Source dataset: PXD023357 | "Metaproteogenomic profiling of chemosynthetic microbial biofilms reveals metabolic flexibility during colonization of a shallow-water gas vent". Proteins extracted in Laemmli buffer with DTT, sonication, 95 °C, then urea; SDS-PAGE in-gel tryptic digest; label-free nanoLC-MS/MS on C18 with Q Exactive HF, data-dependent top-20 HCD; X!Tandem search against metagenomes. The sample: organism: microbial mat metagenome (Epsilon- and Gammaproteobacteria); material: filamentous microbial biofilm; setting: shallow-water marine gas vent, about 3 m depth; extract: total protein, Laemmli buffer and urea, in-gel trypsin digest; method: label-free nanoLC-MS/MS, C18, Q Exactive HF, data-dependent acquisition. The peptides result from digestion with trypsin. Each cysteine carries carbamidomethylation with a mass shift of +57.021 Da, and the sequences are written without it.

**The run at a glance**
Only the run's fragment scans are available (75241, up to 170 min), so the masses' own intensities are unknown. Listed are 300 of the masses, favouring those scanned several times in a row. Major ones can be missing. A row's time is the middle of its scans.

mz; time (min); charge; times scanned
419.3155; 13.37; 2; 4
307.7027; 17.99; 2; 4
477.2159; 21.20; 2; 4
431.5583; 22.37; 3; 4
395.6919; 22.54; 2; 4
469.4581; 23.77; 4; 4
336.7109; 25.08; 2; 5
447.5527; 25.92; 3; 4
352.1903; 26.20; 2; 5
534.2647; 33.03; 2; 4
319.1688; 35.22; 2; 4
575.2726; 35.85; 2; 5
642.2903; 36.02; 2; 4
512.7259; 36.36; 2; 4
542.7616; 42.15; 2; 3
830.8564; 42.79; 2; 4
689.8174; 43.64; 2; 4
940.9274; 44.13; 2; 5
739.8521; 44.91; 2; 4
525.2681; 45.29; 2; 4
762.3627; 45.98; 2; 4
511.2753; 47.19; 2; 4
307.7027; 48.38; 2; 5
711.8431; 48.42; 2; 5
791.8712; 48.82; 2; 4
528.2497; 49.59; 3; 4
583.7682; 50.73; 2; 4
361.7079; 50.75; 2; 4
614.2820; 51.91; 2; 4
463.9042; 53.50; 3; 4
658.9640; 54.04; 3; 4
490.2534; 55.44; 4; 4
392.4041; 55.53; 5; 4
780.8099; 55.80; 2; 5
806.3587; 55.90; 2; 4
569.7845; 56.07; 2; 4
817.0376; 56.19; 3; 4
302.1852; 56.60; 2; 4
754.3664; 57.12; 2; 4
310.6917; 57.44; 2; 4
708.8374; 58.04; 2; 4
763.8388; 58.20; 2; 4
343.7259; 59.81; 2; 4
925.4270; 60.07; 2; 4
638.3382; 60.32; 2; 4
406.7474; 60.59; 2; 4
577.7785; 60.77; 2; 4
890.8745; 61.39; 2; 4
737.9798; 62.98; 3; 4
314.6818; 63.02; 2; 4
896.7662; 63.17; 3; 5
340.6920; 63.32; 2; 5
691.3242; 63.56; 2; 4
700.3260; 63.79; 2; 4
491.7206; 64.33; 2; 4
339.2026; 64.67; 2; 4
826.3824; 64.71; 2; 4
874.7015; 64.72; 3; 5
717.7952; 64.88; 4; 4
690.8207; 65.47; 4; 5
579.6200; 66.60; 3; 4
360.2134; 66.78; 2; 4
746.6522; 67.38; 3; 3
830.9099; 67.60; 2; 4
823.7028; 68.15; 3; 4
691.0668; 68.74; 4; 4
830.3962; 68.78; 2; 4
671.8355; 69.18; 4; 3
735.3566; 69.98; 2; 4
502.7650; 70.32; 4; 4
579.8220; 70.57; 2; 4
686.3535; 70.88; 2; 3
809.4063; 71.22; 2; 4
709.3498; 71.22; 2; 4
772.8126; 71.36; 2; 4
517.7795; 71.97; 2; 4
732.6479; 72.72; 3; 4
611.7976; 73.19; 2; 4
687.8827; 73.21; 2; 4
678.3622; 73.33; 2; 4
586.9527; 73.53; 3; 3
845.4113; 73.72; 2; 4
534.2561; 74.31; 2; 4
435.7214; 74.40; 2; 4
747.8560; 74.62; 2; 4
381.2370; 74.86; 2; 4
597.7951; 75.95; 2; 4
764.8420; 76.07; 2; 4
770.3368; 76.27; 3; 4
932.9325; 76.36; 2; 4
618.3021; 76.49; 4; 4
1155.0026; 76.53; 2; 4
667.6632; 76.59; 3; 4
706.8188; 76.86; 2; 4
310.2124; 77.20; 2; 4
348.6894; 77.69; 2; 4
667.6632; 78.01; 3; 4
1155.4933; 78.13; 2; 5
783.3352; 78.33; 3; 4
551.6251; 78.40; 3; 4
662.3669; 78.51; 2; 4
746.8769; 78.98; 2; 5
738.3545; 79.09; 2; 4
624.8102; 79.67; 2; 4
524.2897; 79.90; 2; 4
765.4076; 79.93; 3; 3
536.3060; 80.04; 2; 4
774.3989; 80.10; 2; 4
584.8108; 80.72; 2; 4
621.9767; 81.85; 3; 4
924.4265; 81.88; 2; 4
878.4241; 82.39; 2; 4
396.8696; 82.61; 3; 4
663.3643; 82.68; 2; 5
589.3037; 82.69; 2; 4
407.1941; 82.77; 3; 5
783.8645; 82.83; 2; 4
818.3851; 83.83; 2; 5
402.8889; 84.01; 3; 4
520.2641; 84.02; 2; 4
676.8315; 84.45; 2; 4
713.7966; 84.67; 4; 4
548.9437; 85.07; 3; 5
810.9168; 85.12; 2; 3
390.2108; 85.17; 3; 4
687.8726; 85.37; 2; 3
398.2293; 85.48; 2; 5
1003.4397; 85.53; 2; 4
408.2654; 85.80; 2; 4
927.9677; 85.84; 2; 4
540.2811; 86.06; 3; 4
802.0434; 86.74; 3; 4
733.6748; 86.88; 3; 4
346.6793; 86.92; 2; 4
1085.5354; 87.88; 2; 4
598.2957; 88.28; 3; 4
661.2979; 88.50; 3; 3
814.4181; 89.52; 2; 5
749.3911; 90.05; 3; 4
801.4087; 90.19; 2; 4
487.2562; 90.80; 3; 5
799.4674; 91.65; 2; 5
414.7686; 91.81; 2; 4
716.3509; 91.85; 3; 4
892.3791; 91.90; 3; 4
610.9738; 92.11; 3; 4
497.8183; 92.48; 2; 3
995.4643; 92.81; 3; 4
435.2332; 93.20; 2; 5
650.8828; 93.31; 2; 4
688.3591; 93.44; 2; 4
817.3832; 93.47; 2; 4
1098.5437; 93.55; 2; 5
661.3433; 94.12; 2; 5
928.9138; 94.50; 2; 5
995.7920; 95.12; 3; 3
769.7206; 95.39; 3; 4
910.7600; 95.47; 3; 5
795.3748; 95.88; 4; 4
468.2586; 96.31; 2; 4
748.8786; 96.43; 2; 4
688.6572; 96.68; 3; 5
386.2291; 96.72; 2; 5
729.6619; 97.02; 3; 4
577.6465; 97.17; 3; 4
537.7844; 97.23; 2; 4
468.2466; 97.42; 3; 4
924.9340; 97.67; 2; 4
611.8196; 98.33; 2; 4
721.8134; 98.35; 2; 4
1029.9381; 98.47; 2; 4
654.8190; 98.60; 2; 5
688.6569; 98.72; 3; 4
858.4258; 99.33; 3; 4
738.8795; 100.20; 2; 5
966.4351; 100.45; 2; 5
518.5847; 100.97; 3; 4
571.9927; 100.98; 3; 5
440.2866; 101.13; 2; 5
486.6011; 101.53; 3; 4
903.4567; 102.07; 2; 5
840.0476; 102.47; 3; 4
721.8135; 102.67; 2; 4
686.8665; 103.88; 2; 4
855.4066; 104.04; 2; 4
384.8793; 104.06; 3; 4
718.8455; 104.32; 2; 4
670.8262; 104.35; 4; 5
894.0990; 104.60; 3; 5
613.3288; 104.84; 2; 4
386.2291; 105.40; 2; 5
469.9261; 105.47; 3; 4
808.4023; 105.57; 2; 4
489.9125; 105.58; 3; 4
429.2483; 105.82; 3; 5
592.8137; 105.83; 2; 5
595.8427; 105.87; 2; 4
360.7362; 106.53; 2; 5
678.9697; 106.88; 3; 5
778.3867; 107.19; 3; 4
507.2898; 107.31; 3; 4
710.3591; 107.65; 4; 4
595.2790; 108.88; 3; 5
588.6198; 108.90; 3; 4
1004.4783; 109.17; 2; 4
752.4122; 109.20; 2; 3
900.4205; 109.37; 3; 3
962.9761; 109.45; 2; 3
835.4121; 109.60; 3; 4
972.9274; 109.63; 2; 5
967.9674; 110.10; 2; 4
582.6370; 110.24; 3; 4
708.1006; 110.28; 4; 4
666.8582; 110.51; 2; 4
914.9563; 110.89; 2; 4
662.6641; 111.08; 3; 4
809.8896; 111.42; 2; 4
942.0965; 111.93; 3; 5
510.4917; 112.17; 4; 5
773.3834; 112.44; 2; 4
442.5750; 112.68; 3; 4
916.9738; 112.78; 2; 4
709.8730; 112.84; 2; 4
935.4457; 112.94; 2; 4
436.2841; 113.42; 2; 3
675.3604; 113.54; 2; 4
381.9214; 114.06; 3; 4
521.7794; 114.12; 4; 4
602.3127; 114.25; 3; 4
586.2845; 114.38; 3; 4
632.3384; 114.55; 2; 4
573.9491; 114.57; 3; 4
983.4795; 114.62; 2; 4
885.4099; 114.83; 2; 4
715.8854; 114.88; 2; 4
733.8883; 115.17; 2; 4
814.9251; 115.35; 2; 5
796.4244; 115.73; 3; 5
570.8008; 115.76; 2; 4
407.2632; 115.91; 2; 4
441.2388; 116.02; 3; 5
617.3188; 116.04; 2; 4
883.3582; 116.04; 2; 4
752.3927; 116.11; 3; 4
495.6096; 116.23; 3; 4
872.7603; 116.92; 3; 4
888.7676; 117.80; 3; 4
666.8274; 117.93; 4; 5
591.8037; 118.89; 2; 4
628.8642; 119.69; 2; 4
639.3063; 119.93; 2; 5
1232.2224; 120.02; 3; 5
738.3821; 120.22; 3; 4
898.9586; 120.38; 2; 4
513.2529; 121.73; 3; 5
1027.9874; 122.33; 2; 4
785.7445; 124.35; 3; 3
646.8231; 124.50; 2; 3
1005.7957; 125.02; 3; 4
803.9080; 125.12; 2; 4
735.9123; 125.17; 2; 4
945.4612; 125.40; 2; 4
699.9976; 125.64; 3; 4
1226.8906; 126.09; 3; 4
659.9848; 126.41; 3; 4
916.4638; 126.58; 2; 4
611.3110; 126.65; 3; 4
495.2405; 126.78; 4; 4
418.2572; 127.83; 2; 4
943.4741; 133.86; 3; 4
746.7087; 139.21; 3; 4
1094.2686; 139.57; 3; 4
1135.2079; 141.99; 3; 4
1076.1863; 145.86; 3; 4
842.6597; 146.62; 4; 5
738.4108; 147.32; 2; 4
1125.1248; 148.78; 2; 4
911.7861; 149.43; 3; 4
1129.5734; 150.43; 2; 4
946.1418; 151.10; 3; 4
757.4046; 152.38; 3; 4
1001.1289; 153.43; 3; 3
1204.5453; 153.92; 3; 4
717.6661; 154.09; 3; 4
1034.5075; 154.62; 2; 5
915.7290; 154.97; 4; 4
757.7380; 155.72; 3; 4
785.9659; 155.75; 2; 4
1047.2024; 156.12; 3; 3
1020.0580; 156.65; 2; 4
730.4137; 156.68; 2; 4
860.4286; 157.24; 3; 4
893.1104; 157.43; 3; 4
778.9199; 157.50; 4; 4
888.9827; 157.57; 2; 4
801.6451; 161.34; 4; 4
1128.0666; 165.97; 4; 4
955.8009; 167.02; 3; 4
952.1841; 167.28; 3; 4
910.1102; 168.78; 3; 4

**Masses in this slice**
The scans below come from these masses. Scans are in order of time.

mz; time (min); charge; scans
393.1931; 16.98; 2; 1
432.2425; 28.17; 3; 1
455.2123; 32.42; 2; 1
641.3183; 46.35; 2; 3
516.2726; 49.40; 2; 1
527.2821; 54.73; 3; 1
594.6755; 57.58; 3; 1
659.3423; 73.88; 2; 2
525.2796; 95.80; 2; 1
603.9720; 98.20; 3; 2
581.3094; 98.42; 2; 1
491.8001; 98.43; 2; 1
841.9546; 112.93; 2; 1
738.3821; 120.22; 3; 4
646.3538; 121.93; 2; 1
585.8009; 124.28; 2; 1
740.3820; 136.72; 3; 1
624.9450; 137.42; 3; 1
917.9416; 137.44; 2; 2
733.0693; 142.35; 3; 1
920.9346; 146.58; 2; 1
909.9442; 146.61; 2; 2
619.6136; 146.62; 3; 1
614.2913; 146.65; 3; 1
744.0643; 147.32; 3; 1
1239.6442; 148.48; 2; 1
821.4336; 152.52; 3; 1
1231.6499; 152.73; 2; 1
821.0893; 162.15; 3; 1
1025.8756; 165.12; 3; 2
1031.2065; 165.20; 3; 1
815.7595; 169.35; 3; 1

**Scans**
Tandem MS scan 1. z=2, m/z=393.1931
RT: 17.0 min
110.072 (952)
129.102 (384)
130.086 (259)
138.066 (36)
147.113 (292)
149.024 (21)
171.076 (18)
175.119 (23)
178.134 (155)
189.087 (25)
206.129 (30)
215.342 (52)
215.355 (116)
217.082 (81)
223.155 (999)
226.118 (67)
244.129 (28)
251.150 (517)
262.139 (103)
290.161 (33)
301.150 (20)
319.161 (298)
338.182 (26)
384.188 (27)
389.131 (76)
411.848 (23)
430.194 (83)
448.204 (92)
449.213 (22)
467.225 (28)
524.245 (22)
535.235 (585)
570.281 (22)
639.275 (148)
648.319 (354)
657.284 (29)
Identified fragments: 147.113 = y1 | 262.139 = y2 | 319.161 = y3 | 448.204 = y4 | 535.235 = y5 | 648.319 = y6 | 251.150 = b2 | 338.182 = b3 | 467.225 = b4 | 524.245 = b5 | 639.275 = b6 | 129.102 = y1-H2O | 130.086 = y1-NH3 | 244.129 = y2-H2O | 301.150 = y3-H2O | 430.194 = y4-H2O | 449.213 = b4-H2O | 223.155 = a2 | 384.188 = prec-H2O++ | 189.087 = int. SE-CO | 217.082 = int. SE | 389.131 = int. SEGD | 110.072 = Imm-H
Match: HISEGDK
Reliability: firm

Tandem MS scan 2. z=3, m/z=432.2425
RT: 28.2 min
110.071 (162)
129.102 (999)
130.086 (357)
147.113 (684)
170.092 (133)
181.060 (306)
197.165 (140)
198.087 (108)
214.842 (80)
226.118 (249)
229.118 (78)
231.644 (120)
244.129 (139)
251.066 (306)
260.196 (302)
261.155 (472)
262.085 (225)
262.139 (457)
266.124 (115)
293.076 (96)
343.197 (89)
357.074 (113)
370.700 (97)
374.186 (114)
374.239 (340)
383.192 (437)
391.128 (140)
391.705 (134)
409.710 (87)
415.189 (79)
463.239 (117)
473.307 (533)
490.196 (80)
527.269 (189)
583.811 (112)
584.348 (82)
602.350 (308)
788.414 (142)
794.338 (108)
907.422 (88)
Identified fragments: 147.113 = y1 | 260.196 = y2 | 788.414 = y7 | 463.239 = y8++ | 527.269 = y10++ | 583.811 = y11++ | 129.102 = y1-H2O | 130.086 = y1-NH3 | 409.710 = b8-NH3++ | 266.124 = int. AGH | 110.071 = Imm-H
Match: KIAGHAQEAEIK
Reliability: firm

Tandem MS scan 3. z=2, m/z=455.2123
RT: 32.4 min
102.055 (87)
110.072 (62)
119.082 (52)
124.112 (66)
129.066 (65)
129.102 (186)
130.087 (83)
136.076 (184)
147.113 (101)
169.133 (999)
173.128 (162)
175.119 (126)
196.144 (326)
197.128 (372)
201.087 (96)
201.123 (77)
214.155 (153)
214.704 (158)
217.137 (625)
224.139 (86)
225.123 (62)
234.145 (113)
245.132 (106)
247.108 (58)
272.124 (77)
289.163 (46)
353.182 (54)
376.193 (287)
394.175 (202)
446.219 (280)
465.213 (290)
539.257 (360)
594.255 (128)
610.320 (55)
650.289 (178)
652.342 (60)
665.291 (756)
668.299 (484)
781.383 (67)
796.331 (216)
Identified fragments: 147.113 = y1 | 234.145 = y2 | 394.175 = y3 | 465.213 = y4 | 594.255 = y5 | 665.291 = y6 | 796.331 = y7 | 245.132 = b2 | 129.102 = y1-H2O | 130.087 = y1-NH3 | 217.137 = a2 | 272.124 = int. AEA | 102.055 = Imm-E
Match: LMAEACSK
Reliability: firm

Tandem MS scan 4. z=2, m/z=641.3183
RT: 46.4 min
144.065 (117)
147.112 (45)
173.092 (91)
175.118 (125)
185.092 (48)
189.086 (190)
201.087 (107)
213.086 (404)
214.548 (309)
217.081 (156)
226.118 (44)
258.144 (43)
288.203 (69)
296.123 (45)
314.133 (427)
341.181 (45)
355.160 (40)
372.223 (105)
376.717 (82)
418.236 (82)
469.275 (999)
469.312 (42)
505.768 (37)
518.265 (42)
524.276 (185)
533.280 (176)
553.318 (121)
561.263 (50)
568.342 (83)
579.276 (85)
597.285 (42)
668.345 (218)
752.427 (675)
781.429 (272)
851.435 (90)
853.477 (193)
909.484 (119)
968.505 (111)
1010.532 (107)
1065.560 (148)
Identified fragments: 147.112 = y1 | 372.223 = y3 | 469.275 = y4 | 568.342 = y5 | 752.427 = y7 | 376.717 = y7++ | 853.477 = y8 | 968.505 = y9 | 1065.560 = y10 | 533.280 = y10++ | 217.081 = b2 | 314.133 = b3 | 258.144 = y2-NH3 | 418.236 = y8-H2O++ | 524.276 = y10-H2O++ | 296.123 = b3-H2O | 189.086 = a2 | 185.092 = int. PS | 213.086 = int. PD | 226.118 = int. PQ | 597.285 = int. PDTPSV
Match: DTPDTPSVPPQK
Reliability: firm

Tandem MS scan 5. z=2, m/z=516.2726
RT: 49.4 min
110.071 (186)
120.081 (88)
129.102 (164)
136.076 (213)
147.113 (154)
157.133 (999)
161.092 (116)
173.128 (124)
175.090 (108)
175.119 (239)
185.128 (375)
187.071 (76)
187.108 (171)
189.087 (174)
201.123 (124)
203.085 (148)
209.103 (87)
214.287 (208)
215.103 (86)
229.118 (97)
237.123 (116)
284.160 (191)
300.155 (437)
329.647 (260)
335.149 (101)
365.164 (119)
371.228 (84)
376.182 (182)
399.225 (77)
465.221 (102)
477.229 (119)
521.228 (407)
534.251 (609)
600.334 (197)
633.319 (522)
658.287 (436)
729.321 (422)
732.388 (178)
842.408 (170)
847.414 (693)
Identified fragments: 147.113 = y1 | 376.182 = y4 | 477.229 = y5 | 534.251 = y6 | 633.319 = y7 | 732.388 = y8 | 847.414 = y9 | 185.128 = b2 | 300.155 = b3 | 399.225 = b4 | 129.102 = y1-H2O | 157.133 = a2 | 371.228 = a4 | 187.108 = int. DV-CO | 201.123 = int. ID-CO | 215.103 = int. DV | 229.118 = int. ID
Match: AIDVVGTGGDK
Reliability: firm

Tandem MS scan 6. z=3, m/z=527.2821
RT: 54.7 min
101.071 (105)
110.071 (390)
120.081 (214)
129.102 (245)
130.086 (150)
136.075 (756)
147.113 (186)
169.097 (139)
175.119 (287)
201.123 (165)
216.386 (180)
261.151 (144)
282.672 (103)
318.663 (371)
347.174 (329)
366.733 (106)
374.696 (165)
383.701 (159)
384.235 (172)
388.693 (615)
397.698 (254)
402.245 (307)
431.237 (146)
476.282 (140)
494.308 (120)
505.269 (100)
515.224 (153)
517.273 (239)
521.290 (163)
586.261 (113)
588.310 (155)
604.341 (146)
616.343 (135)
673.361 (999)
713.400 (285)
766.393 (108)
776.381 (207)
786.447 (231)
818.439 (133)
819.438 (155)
Identified fragments: 175.119 = y1 | 402.245 = y3 | 517.273 = y4 | 616.343 = y5 | 673.361 = y6 | 786.447 = y7 | 384.235 = b3 | 521.290 = b4 | 261.151 = b4++ | 318.663 = b5++ | 347.174 = b6++ | 397.698 = b7++ | 776.381 = b7-H2O | 388.693 = b7-H2O++ | 110.071 = Imm-H
Match: RINHDGTIGVDLNR
Reliability: firm

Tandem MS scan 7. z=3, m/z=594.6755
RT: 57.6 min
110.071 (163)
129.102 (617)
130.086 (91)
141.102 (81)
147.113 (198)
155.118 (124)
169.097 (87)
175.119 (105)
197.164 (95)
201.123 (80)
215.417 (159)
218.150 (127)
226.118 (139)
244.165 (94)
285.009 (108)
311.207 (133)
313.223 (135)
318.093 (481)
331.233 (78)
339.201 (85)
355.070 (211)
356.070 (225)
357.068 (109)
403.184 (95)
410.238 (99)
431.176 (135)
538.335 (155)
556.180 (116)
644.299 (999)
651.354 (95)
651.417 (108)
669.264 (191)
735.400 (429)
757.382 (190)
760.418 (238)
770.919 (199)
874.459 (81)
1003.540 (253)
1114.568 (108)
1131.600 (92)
Identified fragments: no ion series assigned
Match: not identified

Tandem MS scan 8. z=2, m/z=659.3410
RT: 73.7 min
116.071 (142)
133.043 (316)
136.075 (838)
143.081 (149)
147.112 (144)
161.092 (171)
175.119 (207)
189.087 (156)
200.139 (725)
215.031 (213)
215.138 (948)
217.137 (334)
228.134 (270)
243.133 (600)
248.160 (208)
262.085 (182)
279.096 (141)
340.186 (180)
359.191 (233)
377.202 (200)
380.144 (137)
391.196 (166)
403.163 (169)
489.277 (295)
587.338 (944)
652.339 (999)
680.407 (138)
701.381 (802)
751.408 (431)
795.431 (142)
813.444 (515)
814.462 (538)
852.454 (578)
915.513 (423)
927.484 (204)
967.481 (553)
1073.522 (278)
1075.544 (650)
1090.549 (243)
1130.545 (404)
Identified fragments: 147.112 = y1 | 248.160 = y2 | 377.202 = y3 | 587.338 = y5 | 701.381 = y6 | 814.462 = y7 | 915.513 = y8 | 1075.544 = y9 | 243.133 = b2 | 403.163 = b3 | 359.191 = y3-H2O | 215.138 = a2 | 340.186 = int. PIE | 133.043 = Imm-C(cam)
Match: IECTINPIETK
Reliability: firm

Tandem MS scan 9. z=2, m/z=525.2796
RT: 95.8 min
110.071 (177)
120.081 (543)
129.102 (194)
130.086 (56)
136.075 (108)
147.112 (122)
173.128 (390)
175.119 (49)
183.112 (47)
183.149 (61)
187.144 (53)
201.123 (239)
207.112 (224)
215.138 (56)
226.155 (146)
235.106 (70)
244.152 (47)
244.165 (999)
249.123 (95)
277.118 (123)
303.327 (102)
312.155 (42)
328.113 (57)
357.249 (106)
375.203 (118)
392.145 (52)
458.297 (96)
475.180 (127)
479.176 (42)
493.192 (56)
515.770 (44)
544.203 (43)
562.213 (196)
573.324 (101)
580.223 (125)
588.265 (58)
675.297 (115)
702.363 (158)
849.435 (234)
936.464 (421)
Identified fragments: 147.112 = y1 | 244.165 = y2 | 357.249 = y3 | 458.297 = y4 | 573.324 = y5 | 702.363 = y6 | 849.435 = y7 | 936.464 = y8 | 201.123 = b2 | 129.102 = y1-H2O | 130.086 = y1-NH3 | 226.155 = y2-H2O | 183.112 = b2-H2O | 675.297 = b6-H2O | 173.128 = a2 | 187.144 = int. TI-CO | 207.112 = int. SF-CO | 215.138 = int. TI | 235.106 = int. SF | 249.123 = int. FE-CO | 277.118 = int. FE | 392.145 = int. FED | 479.176 = int. SFED | 493.192 = int. FEDT | 120.081 = Imm-F
Match: ISFEDTIPK
Reliability: firm

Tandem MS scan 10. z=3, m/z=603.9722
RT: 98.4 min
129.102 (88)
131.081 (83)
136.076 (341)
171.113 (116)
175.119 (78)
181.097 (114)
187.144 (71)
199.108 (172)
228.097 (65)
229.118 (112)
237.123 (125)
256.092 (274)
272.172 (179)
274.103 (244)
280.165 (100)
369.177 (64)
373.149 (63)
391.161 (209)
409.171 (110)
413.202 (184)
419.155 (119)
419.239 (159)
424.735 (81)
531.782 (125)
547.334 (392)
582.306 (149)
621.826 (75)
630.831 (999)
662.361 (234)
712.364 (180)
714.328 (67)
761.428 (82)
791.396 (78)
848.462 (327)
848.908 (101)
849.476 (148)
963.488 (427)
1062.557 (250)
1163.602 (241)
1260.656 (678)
Identified fragments: 175.119 = y1 | 272.172 = y2 | 419.239 = y3 | 547.334 = y4 | 662.361 = y5 | 761.428 = y6 | 848.462 = y7 | 424.735 = y7++ | 963.488 = y8 | 1062.557 = y9 | 531.782 = y9++ | 1163.602 = y10 | 582.306 = y10++ | 1260.656 = y11 | 630.831 = y11++ | 712.364 = y12++ | 791.396 = y14++ | 848.908 = y15++ | 229.118 = b2 | 621.826 = y11-H2O++ | 369.177 = b4-H2O | 171.113 = int. PT-CO | 181.097 = int. PT-H2O | 199.108 = int. PT | 256.092 = int. N(deam)GT-H2O | 274.103 = int. N(deam)GT | 413.202 = int. PTVD | 136.076 = Imm-Y
Match: LN(deam)GTYPTVDSVDKFPR
Reliability: firm

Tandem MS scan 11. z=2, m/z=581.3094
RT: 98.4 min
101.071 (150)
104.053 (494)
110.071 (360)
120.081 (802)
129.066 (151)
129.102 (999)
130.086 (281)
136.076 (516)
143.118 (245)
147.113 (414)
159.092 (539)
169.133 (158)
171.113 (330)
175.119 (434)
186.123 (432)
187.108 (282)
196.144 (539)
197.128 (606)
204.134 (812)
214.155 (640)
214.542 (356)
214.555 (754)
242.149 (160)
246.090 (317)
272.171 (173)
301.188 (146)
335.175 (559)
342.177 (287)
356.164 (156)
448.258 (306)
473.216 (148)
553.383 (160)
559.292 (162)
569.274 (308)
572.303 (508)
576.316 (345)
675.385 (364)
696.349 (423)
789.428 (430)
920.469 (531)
Identified fragments: 147.113 = y1 | 204.134 = y2 | 335.175 = y3 | 448.258 = y4 | 576.316 = y5 | 675.385 = y6 | 789.428 = y7 | 920.469 = y8 | 242.149 = b2 | 129.102 = y1-H2O | 130.086 = y1-NH3 | 186.123 = y2-H2O | 187.108 = y2-NH3 | 559.292 = y5-NH3 | 356.164 = b3-NH3 | 569.274 = b5-NH3 | 696.349 = b6-H2O | 101.071 = a1 | 214.155 = a2 | 572.303 = prec-H2O++ | 246.090 = int. MN | 342.177 = int. NVQ | 473.216 = int. MNVQ | 104.053 = Imm-M
Match: QLMNVQIMGK
Reliability: firm

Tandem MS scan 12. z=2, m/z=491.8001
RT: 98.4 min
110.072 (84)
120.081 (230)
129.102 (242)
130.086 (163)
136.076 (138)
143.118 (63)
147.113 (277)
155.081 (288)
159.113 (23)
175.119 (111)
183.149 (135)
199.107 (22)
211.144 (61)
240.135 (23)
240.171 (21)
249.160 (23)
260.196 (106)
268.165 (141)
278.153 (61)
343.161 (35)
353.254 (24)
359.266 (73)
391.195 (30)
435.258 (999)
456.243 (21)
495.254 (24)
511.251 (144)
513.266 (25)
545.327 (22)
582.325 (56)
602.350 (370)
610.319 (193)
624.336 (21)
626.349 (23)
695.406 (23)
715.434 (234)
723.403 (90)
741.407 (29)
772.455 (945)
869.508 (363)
Identified fragments: 147.113 = y1 | 260.196 = y2 | 359.266 = y3 | 545.327 = y5 | 602.350 = y6 | 715.434 = y7 | 772.455 = y8 | 869.508 = y9 | 435.258 = y9++ | 211.144 = b2 | 268.165 = b3 | 624.336 = b7 | 723.403 = b8 | 129.102 = y1-H2O | 130.086 = y1-NH3 | 183.149 = a2 | 240.171 = a3 | 695.406 = a8 | 155.081 = int. PG | 343.161 = int. GGEV | 511.251 = int. PGLGGE
Match: IPGLGGEVLK
Reliability: firm

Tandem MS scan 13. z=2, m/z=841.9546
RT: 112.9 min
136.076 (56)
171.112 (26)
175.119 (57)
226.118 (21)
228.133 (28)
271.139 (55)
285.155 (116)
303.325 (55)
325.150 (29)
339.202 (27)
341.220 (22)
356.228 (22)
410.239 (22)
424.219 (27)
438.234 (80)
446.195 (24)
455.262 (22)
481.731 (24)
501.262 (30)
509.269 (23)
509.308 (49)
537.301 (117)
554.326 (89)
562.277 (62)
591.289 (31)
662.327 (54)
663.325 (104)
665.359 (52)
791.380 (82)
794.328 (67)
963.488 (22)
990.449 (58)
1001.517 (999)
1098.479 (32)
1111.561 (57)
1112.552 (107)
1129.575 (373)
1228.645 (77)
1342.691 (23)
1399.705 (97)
Identified fragments: 175.119 = y1 | 562.277 = y5 | 663.325 = y6 | 791.380 = y7 | 1001.517 = y9 | 501.262 = y9++ | 1129.575 = y10 | 1228.645 = y11 | 1342.691 = y12 | 1399.705 = y13 | 171.112 = b2 | 341.220 = b4 | 455.262 = b5 | 554.326 = b6 | 1111.561 = y10-H2O | 1112.552 = y10-NH3 | 438.234 = b5-NH3 | 537.301 = b6-NH3 | 665.359 = b7-NH3 | 226.118 = int. QP | 228.133 = int. VQ | 271.139 = int. GNV | 285.155 = int. IGN | 339.202 = int. QPI
Match: GIIGNVQPIQTGCLGR
Reliability: firm

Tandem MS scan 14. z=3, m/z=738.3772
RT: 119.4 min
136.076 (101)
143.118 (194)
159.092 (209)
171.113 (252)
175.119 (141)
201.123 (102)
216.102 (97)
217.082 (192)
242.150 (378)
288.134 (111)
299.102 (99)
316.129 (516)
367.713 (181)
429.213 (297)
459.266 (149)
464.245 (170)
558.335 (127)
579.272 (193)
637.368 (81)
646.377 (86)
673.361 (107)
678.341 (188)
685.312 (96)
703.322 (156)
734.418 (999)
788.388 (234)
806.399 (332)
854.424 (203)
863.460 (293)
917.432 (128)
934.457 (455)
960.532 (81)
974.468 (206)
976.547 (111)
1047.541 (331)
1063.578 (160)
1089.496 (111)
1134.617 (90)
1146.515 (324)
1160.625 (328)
Identified fragments: 646.377 = y6 | 960.532 = y9 | 703.322 = b6 | 685.312 = b6-H2O | 854.424 = b16-H2O++ | 136.076 = Imm-Y
Match: HIMASYPPQEVSNITGIEVK
Reliability: tentative

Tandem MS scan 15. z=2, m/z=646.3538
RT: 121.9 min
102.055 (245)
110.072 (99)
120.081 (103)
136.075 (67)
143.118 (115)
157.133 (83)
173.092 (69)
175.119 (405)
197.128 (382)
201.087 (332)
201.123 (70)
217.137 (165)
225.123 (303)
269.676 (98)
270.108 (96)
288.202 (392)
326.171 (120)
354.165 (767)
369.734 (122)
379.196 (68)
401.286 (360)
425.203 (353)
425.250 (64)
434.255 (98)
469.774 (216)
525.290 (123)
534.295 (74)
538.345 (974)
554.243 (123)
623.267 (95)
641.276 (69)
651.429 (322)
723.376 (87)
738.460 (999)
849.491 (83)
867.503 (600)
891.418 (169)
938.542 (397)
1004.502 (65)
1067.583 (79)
Identified fragments: 175.119 = y1 | 288.202 = y2 | 401.286 = y3 | 538.345 = y4 | 651.429 = y5 | 738.460 = y6 | 369.734 = y6++ | 867.503 = y7 | 434.255 = y7++ | 938.542 = y8 | 469.774 = y8++ | 1067.583 = y9 | 534.295 = y9++ | 225.123 = b2 | 354.165 = b3 | 425.203 = b4 | 554.243 = b5 | 641.276 = b6 | 891.418 = b8 | 1004.502 = b9 | 849.491 = y7-H2O | 425.250 = y7-H2O++ | 525.290 = y9-H2O++ | 623.267 = b6-H2O | 197.128 = a2 | 326.171 = a3 | 173.092 = int. EA-CO | 201.087 = int. EA | 201.123 = int. SI | 102.055 = Imm-E | 110.072 = Imm-H
Match: (pyro)-QLEAESIHILR
Reliability: firm

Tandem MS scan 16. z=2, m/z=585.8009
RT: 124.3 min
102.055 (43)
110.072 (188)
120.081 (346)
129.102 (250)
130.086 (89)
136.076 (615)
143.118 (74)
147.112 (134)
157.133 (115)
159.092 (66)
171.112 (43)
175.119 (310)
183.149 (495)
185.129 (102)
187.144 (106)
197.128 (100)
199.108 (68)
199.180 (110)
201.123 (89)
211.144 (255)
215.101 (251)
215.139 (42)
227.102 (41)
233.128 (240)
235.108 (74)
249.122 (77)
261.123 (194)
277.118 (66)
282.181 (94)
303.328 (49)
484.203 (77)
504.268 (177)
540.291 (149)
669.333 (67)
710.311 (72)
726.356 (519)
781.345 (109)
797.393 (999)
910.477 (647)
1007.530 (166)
Identified fragments: 175.119 = y1 | 540.291 = y4 | 669.333 = y5 | 726.356 = y6 | 797.393 = y7 | 910.477 = y8 | 1007.530 = y9 | 504.268 = y9++ | 261.123 = b2 | 233.128 = a2 | 157.133 = int. LA-CO | 183.149 = int. PL-CO | 185.129 = int. LA | 211.144 = int. PL | 249.122 = int. EF-CO | 277.118 = int. EF | 282.181 = int. PLA | 102.055 = Imm-E | 120.081 = Imm-F | 136.076 = Imm-Y
Match: YPLAGEFAFR
Reliability: firm

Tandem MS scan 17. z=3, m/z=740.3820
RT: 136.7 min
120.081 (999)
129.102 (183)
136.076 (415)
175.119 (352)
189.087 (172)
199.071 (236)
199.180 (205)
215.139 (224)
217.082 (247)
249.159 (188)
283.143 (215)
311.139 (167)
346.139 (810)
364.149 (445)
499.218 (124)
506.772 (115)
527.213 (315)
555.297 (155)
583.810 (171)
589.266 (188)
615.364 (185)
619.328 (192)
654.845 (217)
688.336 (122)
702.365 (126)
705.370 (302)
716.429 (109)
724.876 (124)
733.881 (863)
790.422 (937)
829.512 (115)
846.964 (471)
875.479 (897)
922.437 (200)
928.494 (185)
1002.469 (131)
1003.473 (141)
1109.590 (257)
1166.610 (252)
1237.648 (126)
Identified fragments: 175.119 = y1 | 615.364 = y5 | 875.479 = y7 | 506.772 = y8++ | 1109.590 = y9 | 555.297 = y9++ | 1166.610 = y10 | 583.810 = y10++ | 1237.648 = y11 | 619.328 = y11++ | 654.845 = y12++ | 705.370 = y13++ | 733.881 = y14++ | 790.422 = y15++ | 846.964 = y16++ | 928.494 = y17++ | 217.082 = b2 | 364.149 = b3 | 527.213 = b4 | 724.876 = y14-H2O++ | 199.071 = b2-H2O | 346.139 = b3-H2O | 189.087 = a2 | 499.218 = a4 | 283.143 = int. FY-CO | 311.139 = int. FY | 120.081 = Imm-F | 136.076 = Imm-Y
Match: DTFYIIGTAAGPHPYPLMVR
Reliability: firm

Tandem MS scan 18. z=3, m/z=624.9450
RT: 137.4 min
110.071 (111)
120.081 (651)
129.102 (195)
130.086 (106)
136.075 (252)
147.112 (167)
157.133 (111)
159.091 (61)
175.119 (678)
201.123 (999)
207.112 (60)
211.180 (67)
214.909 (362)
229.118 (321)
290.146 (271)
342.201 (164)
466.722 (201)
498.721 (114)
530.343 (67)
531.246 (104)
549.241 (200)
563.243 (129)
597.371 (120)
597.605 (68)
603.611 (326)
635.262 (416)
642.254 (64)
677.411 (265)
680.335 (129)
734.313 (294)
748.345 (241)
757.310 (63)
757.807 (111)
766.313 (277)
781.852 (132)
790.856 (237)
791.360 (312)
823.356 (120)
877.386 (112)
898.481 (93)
Identified fragments: 175.119 = y1 | 290.146 = y2 | 635.262 = y5 | 748.345 = y6 | 877.386 = y7 | 766.313 = y13++ | 229.118 = b2 | 342.201 = b3 | 734.313 = y13-CH4SO++ | 757.310 = y13-H2O++ | 757.807 = y13-NH3++ | 201.123 = a2 | 603.611 = prec-CH4SO+++
Match: DIIAILGM(ox)DELSEEDR with a calcium ion in place of two protons (+37.947 Da) (unlocalised)
Reliability: tentative

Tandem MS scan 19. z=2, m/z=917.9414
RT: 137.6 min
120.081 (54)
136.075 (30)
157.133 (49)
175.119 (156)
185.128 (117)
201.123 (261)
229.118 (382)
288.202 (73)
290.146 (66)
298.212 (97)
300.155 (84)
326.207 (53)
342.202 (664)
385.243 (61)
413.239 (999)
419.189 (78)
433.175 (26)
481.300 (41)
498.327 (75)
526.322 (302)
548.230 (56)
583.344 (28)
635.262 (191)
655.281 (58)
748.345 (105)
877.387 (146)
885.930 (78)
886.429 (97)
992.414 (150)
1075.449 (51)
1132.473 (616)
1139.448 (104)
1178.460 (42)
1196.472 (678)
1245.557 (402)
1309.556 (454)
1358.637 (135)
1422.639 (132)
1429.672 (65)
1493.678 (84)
Identified fragments: 175.119 = y1 | 290.146 = y2 | 419.189 = y3 | 548.230 = y4 | 635.262 = y5 | 748.345 = y6 | 877.387 = y7 | 992.414 = y8 | 1139.448 = y9 | 1196.472 = y10 | 1309.556 = y11 | 655.281 = y11++ | 1422.639 = y12 | 1493.678 = y13 | 229.118 = b2 | 342.202 = b3 | 413.239 = b4 | 526.322 = b5 | 1075.449 = y9-CH4SO | 1132.473 = y10-CH4SO | 1178.460 = y10-H2O | 1245.557 = y11-CH4SO | 1358.637 = y12-CH4SO | 1429.672 = y13-CH4SO | 201.123 = a2 | 385.243 = a4 | 498.327 = a5 | 157.133 = int. IA-CO | 185.128 = int. IA | 298.212 = int. IIA | 433.175 = int. LGM(ox)D
Match: DIIAILGM(ox)DELSEEDR
Reliability: firm

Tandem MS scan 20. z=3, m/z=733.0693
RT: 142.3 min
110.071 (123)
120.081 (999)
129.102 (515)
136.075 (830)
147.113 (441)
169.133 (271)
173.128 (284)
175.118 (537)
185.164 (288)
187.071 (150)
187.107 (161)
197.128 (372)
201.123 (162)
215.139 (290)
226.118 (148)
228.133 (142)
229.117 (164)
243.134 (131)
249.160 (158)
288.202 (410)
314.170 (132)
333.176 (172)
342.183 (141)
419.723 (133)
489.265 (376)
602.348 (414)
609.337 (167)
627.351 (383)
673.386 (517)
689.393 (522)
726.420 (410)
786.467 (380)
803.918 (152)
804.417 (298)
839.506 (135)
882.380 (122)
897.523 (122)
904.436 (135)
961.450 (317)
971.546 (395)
Identified fragments: 147.113 = y1 | 333.176 = y3 | 489.265 = y5 | 602.348 = y6 | 673.386 = y7 | 786.467 = y8 | 971.546 = y11 | 197.128 = b2 | 627.351 = b6 | 726.420 = b7 | 839.506 = b8 | 129.102 = y1-H2O | 609.337 = b6-H2O | 169.133 = a2 | 228.133 = int. GVA | 342.183 = int. PMI
Match: VPMISVVIGEGGSGGALAIGVADK
Reliability: fair
Next best: IPMVSVVIGEGGSGGALAIGVADK (speculative)
More than one sequence is compatible with the scan.

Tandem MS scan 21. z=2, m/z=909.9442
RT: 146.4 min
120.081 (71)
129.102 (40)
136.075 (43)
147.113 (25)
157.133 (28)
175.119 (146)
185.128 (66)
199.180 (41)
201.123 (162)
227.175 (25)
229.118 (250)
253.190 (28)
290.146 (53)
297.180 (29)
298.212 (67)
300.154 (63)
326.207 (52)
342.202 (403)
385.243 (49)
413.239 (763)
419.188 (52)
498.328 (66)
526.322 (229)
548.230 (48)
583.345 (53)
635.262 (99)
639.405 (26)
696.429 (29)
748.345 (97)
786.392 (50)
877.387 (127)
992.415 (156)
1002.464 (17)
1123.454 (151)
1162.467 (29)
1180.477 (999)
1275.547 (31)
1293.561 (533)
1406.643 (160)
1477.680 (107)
Against scan 19, this peptide measures about 15.99 Da lighter. Shared peaks include that scan's y1, y2, y3, y4, y5, y6, y7 and y8. Shifted by that mass: that scan's y9 to 1123.454, y10 to 1180.477, y11 to 1293.561, y12 to 1406.643, y13 to 1477.680.
Identified fragments: 175.119 = y1 | 290.146 = y2 | 419.188 = y3 | 548.230 = y4 | 635.262 = y5 | 748.345 = y6 | 877.387 = y7 | 992.415 = y8 | 1123.454 = y9 | 1180.477 = y10 | 1293.561 = y11 | 1406.643 = y12 | 1477.680 = y13 | 229.118 = b2 | 342.202 = b3 | 413.239 = b4 | 526.322 = b5 | 639.405 = b6 | 696.429 = b7 | 1162.467 = y10-H2O | 1275.547 = y11-H2O | 201.123 = a2 | 385.243 = a4 | 498.328 = a5 | 157.133 = int. IA-CO | 185.128 = int. IA | 199.180 = int. II-CO | 227.175 = int. II | 298.212 = int. IIA
Match: DIIAILGMDELSEEDR
Reliability: firm

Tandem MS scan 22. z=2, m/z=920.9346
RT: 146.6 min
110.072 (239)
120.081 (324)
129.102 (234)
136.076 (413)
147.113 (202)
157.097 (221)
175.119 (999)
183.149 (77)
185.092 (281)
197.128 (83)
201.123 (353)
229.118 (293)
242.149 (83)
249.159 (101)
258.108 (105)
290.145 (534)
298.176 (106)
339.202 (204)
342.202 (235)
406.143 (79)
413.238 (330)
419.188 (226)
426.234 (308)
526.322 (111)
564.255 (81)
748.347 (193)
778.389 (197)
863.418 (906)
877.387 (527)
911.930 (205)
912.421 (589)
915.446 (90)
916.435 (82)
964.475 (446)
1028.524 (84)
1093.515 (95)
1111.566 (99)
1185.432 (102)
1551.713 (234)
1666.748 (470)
Relative to scan 21, the neutral mass is about 21.98 Da heavier. The peaks in common include scan 21's b3, b4, b5, y1, y2, y3, y6 and y7.
Identified fragments: 175.119 = y1 | 290.145 = y2 | 419.188 = y3 | 748.347 = y6 | 877.387 = y7 | 863.418 = y15++ | 229.118 = b2 | 342.202 = b3 | 413.238 = b4 | 526.322 = b5 | 964.475 = b9 | 1093.515 = b10 | 1551.713 = b14 | 1666.748 = b15 | 1185.432 = y10-NH3 | 201.123 = a2 | 911.930 = prec-H2O++ | 912.421 = prec-NH3++
Match: DIIAILGMDELSEEDR with a sodium ion in place of a proton (+21.982 Da); the site is not settled
Reliability: good

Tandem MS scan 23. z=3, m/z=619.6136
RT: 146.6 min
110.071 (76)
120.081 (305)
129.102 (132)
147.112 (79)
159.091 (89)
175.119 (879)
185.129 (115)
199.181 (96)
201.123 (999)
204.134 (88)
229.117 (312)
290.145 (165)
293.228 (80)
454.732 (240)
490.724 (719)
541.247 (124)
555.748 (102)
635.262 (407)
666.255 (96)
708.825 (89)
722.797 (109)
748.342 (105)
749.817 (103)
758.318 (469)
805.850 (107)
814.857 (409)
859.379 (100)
Relative to scan 21, this peptide measures about 37.95 Da heavier. The peaks in common include that scan's b2, y1, y2, y5 and y6.
Identified fragments: 175.119 = y1 | 290.145 = y2 | 635.262 = y5 | 748.342 = y6 | 666.255 = y11++ | 722.797 = y12++ | 758.318 = y13++ | 814.857 = y14++ | 229.117 = b2 | 859.379 = y7-H2O | 805.850 = y14-H2O++ | 201.123 = a2 | 185.129 = int. IA
Match: DIIAILGMDELSEEDR with a calcium ion in place of two protons (+37.947 Da); the site is not settled
Reliability: good

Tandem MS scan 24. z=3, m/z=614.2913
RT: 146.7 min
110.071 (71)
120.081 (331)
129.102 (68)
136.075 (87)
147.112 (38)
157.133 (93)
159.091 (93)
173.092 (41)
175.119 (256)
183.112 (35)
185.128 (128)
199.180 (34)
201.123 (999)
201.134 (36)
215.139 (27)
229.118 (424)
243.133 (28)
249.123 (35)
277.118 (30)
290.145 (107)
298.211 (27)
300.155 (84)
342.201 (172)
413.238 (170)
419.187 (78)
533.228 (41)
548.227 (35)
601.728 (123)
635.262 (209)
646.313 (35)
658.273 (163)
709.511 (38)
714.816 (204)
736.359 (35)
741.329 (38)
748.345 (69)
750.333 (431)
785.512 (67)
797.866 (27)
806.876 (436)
The same neutral mass as scan 22, in a different charge state and at about the same time. Recurring here: that scan's b2, b3, b4, y1, y2, y3 and y6.
Identified fragments: 175.119 = y1 | 290.145 = y2 | 419.187 = y3 | 548.227 = y4 | 635.262 = y5 | 748.345 = y6 | 601.728 = y10++ | 658.273 = y11++ | 714.816 = y12++ | 750.333 = y13++ | 806.876 = y14++ | 229.118 = b2 | 342.201 = b3 | 413.238 = b4 | 741.329 = y13-H2O++ | 797.866 = y14-H2O++ | 201.123 = a2 | 157.133 = int. IA-CO | 185.128 = int. IA | 215.139 = int. EL-CO | 243.133 = int. EL | 298.211 = int. IIA
Match: DIIAILGMDELSEEDR with a sodium ion in place of a proton (+21.982 Da); the site is not settled
Reliability: good

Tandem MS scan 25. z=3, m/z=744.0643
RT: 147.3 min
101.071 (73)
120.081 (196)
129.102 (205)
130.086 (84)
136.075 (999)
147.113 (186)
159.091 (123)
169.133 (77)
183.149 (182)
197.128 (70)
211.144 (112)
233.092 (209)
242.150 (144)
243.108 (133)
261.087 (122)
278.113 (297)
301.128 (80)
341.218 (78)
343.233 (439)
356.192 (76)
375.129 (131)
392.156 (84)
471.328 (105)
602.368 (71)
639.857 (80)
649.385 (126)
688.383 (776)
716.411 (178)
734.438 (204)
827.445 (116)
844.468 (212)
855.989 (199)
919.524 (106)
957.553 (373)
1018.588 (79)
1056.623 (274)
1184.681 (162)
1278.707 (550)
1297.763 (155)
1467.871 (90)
Identified fragments: 147.113 = y1 | 343.233 = y3 | 471.328 = y4 | 602.368 = y5 | 716.411 = y6 | 844.468 = y7 | 957.553 = y8 | 1056.623 = y9 | 1184.681 = y10 | 1297.763 = y11 | 649.385 = y11++ | 1467.871 = y13 | 734.438 = y13++ | 855.989 = y15++ | 278.113 = b2 | 392.156 = b3 | 129.102 = y1-H2O | 130.086 = y1-NH3 | 827.445 = y7-NH3 | 261.087 = b2-NH3 | 375.129 = b3-NH3 | 169.133 = int. PV-CO | 197.128 = int. PV | 242.150 = int. LQ | 243.108 = int. NQ | 301.128 = int. GWG | 341.218 = int. LQV | 356.192 = int. LQN | 101.071 = Imm-Q | 136.075 = Imm-Y | 159.091 = Imm-W
Match: YNNQGWGLLQVLQNMKPVK
Reliability: firm

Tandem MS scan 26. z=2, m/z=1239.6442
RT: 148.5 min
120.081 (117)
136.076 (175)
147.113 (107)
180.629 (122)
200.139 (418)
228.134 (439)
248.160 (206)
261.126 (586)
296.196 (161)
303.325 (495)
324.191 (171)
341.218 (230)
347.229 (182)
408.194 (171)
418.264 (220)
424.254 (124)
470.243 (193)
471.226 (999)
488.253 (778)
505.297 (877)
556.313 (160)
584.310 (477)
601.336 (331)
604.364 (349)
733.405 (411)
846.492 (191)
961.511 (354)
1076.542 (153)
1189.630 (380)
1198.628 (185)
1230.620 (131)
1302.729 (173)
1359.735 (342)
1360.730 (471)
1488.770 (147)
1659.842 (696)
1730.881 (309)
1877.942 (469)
Identified fragments: 147.113 = y1 | 248.160 = y2 | 347.229 = y3 | 418.264 = y4 | 505.297 = y5 | 604.364 = y6 | 733.405 = y7 | 846.492 = y8 | 961.511 = y9 | 1076.542 = y10 | 1189.630 = y11 | 1359.735 = y13 | 1488.770 = y14 | 1659.842 = y16 | 1730.881 = y17 | 1877.942 = y18 | 228.134 = b2 | 341.218 = b3 | 488.253 = b4 | 601.336 = b5 | 324.191 = b3-NH3 | 424.254 = b4-CH4SO | 470.243 = b4-H2O | 471.226 = b4-NH3 | 584.310 = b5-NH3 | 200.139 = a2 | 261.126 = int. IM(ox) | 408.194 = int. M(ox)IF | 120.081 = Imm-F | 1360.730 = y13 iso1
Match: QVIM(ox)IFAGNEGLLDDIEVSAVTK
Reliability: firm

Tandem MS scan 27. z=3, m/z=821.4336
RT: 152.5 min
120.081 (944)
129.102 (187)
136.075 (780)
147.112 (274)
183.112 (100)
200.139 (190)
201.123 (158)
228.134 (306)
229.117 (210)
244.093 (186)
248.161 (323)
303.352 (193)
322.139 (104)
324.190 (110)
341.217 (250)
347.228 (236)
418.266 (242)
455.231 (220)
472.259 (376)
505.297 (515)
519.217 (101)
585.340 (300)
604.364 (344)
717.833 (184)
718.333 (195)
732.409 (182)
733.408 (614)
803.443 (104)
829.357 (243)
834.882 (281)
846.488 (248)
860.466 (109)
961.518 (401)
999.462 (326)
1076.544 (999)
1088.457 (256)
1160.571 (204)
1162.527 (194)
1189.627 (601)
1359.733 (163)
Compared with scan 26, the neutral mass is about 15.99 Da lighter. The peaks in common include that scan's y5, y6, y7, y8, y9, y10, y11 and y13. Shifted by that mass: that scan's b4 to 472.259, b5 to 585.340.
Identified fragments: 147.112 = y1 | 248.161 = y2 | 347.228 = y3 | 418.266 = y4 | 505.297 = y5 | 604.364 = y6 | 733.408 = y7 | 846.488 = y8 | 961.518 = y9 | 1076.544 = y10 | 1189.627 = y11 | 1359.733 = y13 | 228.134 = b2 | 341.217 = b3 | 472.259 = b4 | 585.340 = b5 | 732.409 = b6 | 803.443 = b7 | 860.466 = b8 | 1160.571 = b11 | 129.102 = y1-H2O | 201.123 = y4-NH3++ | 324.190 = b3-NH3 | 455.231 = b4-NH3 | 200.139 = a2 | 229.117 = int. LD | 244.093 = int. NE | 120.081 = Imm-F
Match: QVIMIFAGNEGLLDDIEVSAVTK
Reliability: firm

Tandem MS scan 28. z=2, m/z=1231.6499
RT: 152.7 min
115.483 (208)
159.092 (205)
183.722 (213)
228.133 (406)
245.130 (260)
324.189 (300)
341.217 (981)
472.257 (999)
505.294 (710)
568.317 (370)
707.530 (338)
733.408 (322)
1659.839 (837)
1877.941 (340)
Same neutral mass as scan 27, in a different charge state and at about the same time. The peaks in common include that scan's b2, b3, b4, y5 and y7.
Identified fragments: 505.294 = y5 | 733.408 = y7 | 1659.839 = y16 | 1877.941 = y18 | 228.133 = b2 | 341.217 = b3 | 472.257 = b4 | 324.189 = b3-NH3 | 568.317 = b5-NH3 | 245.130 = int. IM
Match: QVIMIFAGNEGLLDDIEVSAVTK
Reliability: good

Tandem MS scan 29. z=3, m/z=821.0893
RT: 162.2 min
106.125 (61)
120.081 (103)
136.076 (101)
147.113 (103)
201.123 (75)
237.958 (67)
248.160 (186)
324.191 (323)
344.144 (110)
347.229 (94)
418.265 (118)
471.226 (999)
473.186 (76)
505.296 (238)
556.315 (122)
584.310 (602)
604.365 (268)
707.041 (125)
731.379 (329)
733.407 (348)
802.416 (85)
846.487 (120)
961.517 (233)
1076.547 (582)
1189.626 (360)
Against scan 26, this peptide measures about 17.03 Da lighter. Recurring here: that scan's y4, y5, y6, y7, y8, y9, y10 and y11. Moved by the same mass: scan 26's b3 to 324.191, b4 to 471.226, b5 to 584.310.
Identified fragments: 147.113 = y1 | 248.160 = y2 | 347.229 = y3 | 418.265 = y4 | 505.296 = y5 | 604.365 = y6 | 733.407 = y7 | 846.487 = y8 | 961.517 = y9 | 1076.547 = y10 | 1189.626 = y11 | 324.191 = b3 | 471.226 = b4 | 584.310 = b5 | 731.379 = b6 | 802.416 = b7 | 201.123 = y4-NH3++ | 556.315 = a5 | 344.144 = int. LDD | 473.186 = int. DDIE | 120.081 = Imm-F
Match: (pyro)-QVIM(ox)IFAGNEGLLDDIEVSAVTK
Reliability: firm

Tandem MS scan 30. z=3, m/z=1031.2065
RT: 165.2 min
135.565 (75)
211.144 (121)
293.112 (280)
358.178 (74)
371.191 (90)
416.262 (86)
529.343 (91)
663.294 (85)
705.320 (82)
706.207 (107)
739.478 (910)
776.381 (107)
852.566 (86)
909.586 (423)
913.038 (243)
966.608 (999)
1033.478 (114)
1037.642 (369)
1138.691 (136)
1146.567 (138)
Identified fragments: no ion series assigned
Match: no reliable match

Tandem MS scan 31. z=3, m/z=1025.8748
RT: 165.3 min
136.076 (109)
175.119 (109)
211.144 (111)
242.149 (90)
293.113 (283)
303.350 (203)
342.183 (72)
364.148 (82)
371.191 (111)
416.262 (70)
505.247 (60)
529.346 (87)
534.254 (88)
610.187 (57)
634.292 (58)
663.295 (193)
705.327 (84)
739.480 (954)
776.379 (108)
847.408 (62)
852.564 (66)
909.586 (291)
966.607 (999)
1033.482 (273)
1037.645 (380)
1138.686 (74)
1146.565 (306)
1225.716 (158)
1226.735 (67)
Identified fragments: no ion series assigned
Match: no peptide assigned

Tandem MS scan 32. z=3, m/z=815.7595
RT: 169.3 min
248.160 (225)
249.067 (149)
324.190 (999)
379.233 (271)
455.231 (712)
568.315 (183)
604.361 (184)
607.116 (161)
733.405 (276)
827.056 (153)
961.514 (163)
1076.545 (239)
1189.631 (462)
Against scan 29, the neutral mass is about 15.99 Da lighter. Recurring here: scan 29's b3, y2, y6, y7, y9, y10 and y11. Moved by the same mass: scan 29's b4 to 455.231, b5 to 568.315.
Identified fragments: 248.160 = y2 | 604.361 = y6 | 733.405 = y7 | 961.514 = y9 | 1076.545 = y10 | 1189.631 = y11 | 324.190 = b3 | 455.231 = b4 | 568.315 = b5
Match: (pyro)-QVIMIFAGNEGLLDDIEVSAVTK
Reliability: good

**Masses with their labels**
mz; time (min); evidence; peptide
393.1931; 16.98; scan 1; HISEGDK
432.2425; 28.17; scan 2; KIAGHAQEAEIK
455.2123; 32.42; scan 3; LMAEACSK
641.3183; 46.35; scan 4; DTPDTPSVPPQK
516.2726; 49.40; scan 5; AIDVVGTGGDK
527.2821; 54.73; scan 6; RINHDGTIGVDLNR
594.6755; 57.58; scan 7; unknown
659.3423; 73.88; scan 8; IECTINPIETK
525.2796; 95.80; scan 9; ISFEDTIPK
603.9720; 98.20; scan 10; LN(deam)GTYPTVDSVDKFPR
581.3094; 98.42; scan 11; QLMNVQIMGK
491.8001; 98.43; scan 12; IPGLGGEVLK
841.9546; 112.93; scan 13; GIIGNVQPIQTGCLGR
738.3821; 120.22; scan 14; HIMASYPPQEVSNITGIEVK (uncertain)
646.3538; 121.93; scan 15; (pyro)-QLEAESIHILR
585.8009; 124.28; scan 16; YPLAGEFAFR
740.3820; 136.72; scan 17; DTFYIIGTAAGPHPYPLMVR
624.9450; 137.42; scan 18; DIIAILGM(ox)DELSEEDR with a calcium ion in place of two protons (+37.947 Da); the site is not settled (only a guess)
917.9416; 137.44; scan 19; DIIAILGM(ox)DELSEEDR
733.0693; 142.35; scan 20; VPMISVVIGEGGSGGALAIGVADK (uncertain)
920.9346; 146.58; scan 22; DIIAILGMDELSEEDR with a sodium ion in place of a proton (+21.982 Da) (unlocalised)
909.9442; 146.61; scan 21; DIIAILGMDELSEEDR
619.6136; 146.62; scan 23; DIIAILGMDELSEEDR + a calcium ion in place of two protons (+37.947 Da) (site open)
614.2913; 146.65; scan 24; DIIAILGMDELSEEDR with a sodium ion in place of a proton (+21.982 Da); the site is not settled
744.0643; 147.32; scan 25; YNNQGWGLLQVLQNMKPVK
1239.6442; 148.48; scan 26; QVIM(ox)IFAGNEGLLDDIEVSAVTK
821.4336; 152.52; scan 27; QVIMIFAGNEGLLDDIEVSAVTK
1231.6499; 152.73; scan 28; QVIMIFAGNEGLLDDIEVSAVTK
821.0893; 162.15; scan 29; (pyro)-QVIM(ox)IFAGNEGLLDDIEVSAVTK
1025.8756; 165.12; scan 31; unknown
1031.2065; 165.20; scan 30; unknown
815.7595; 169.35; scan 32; (pyro)-QVIMIFAGNEGLLDDIEVSAVTK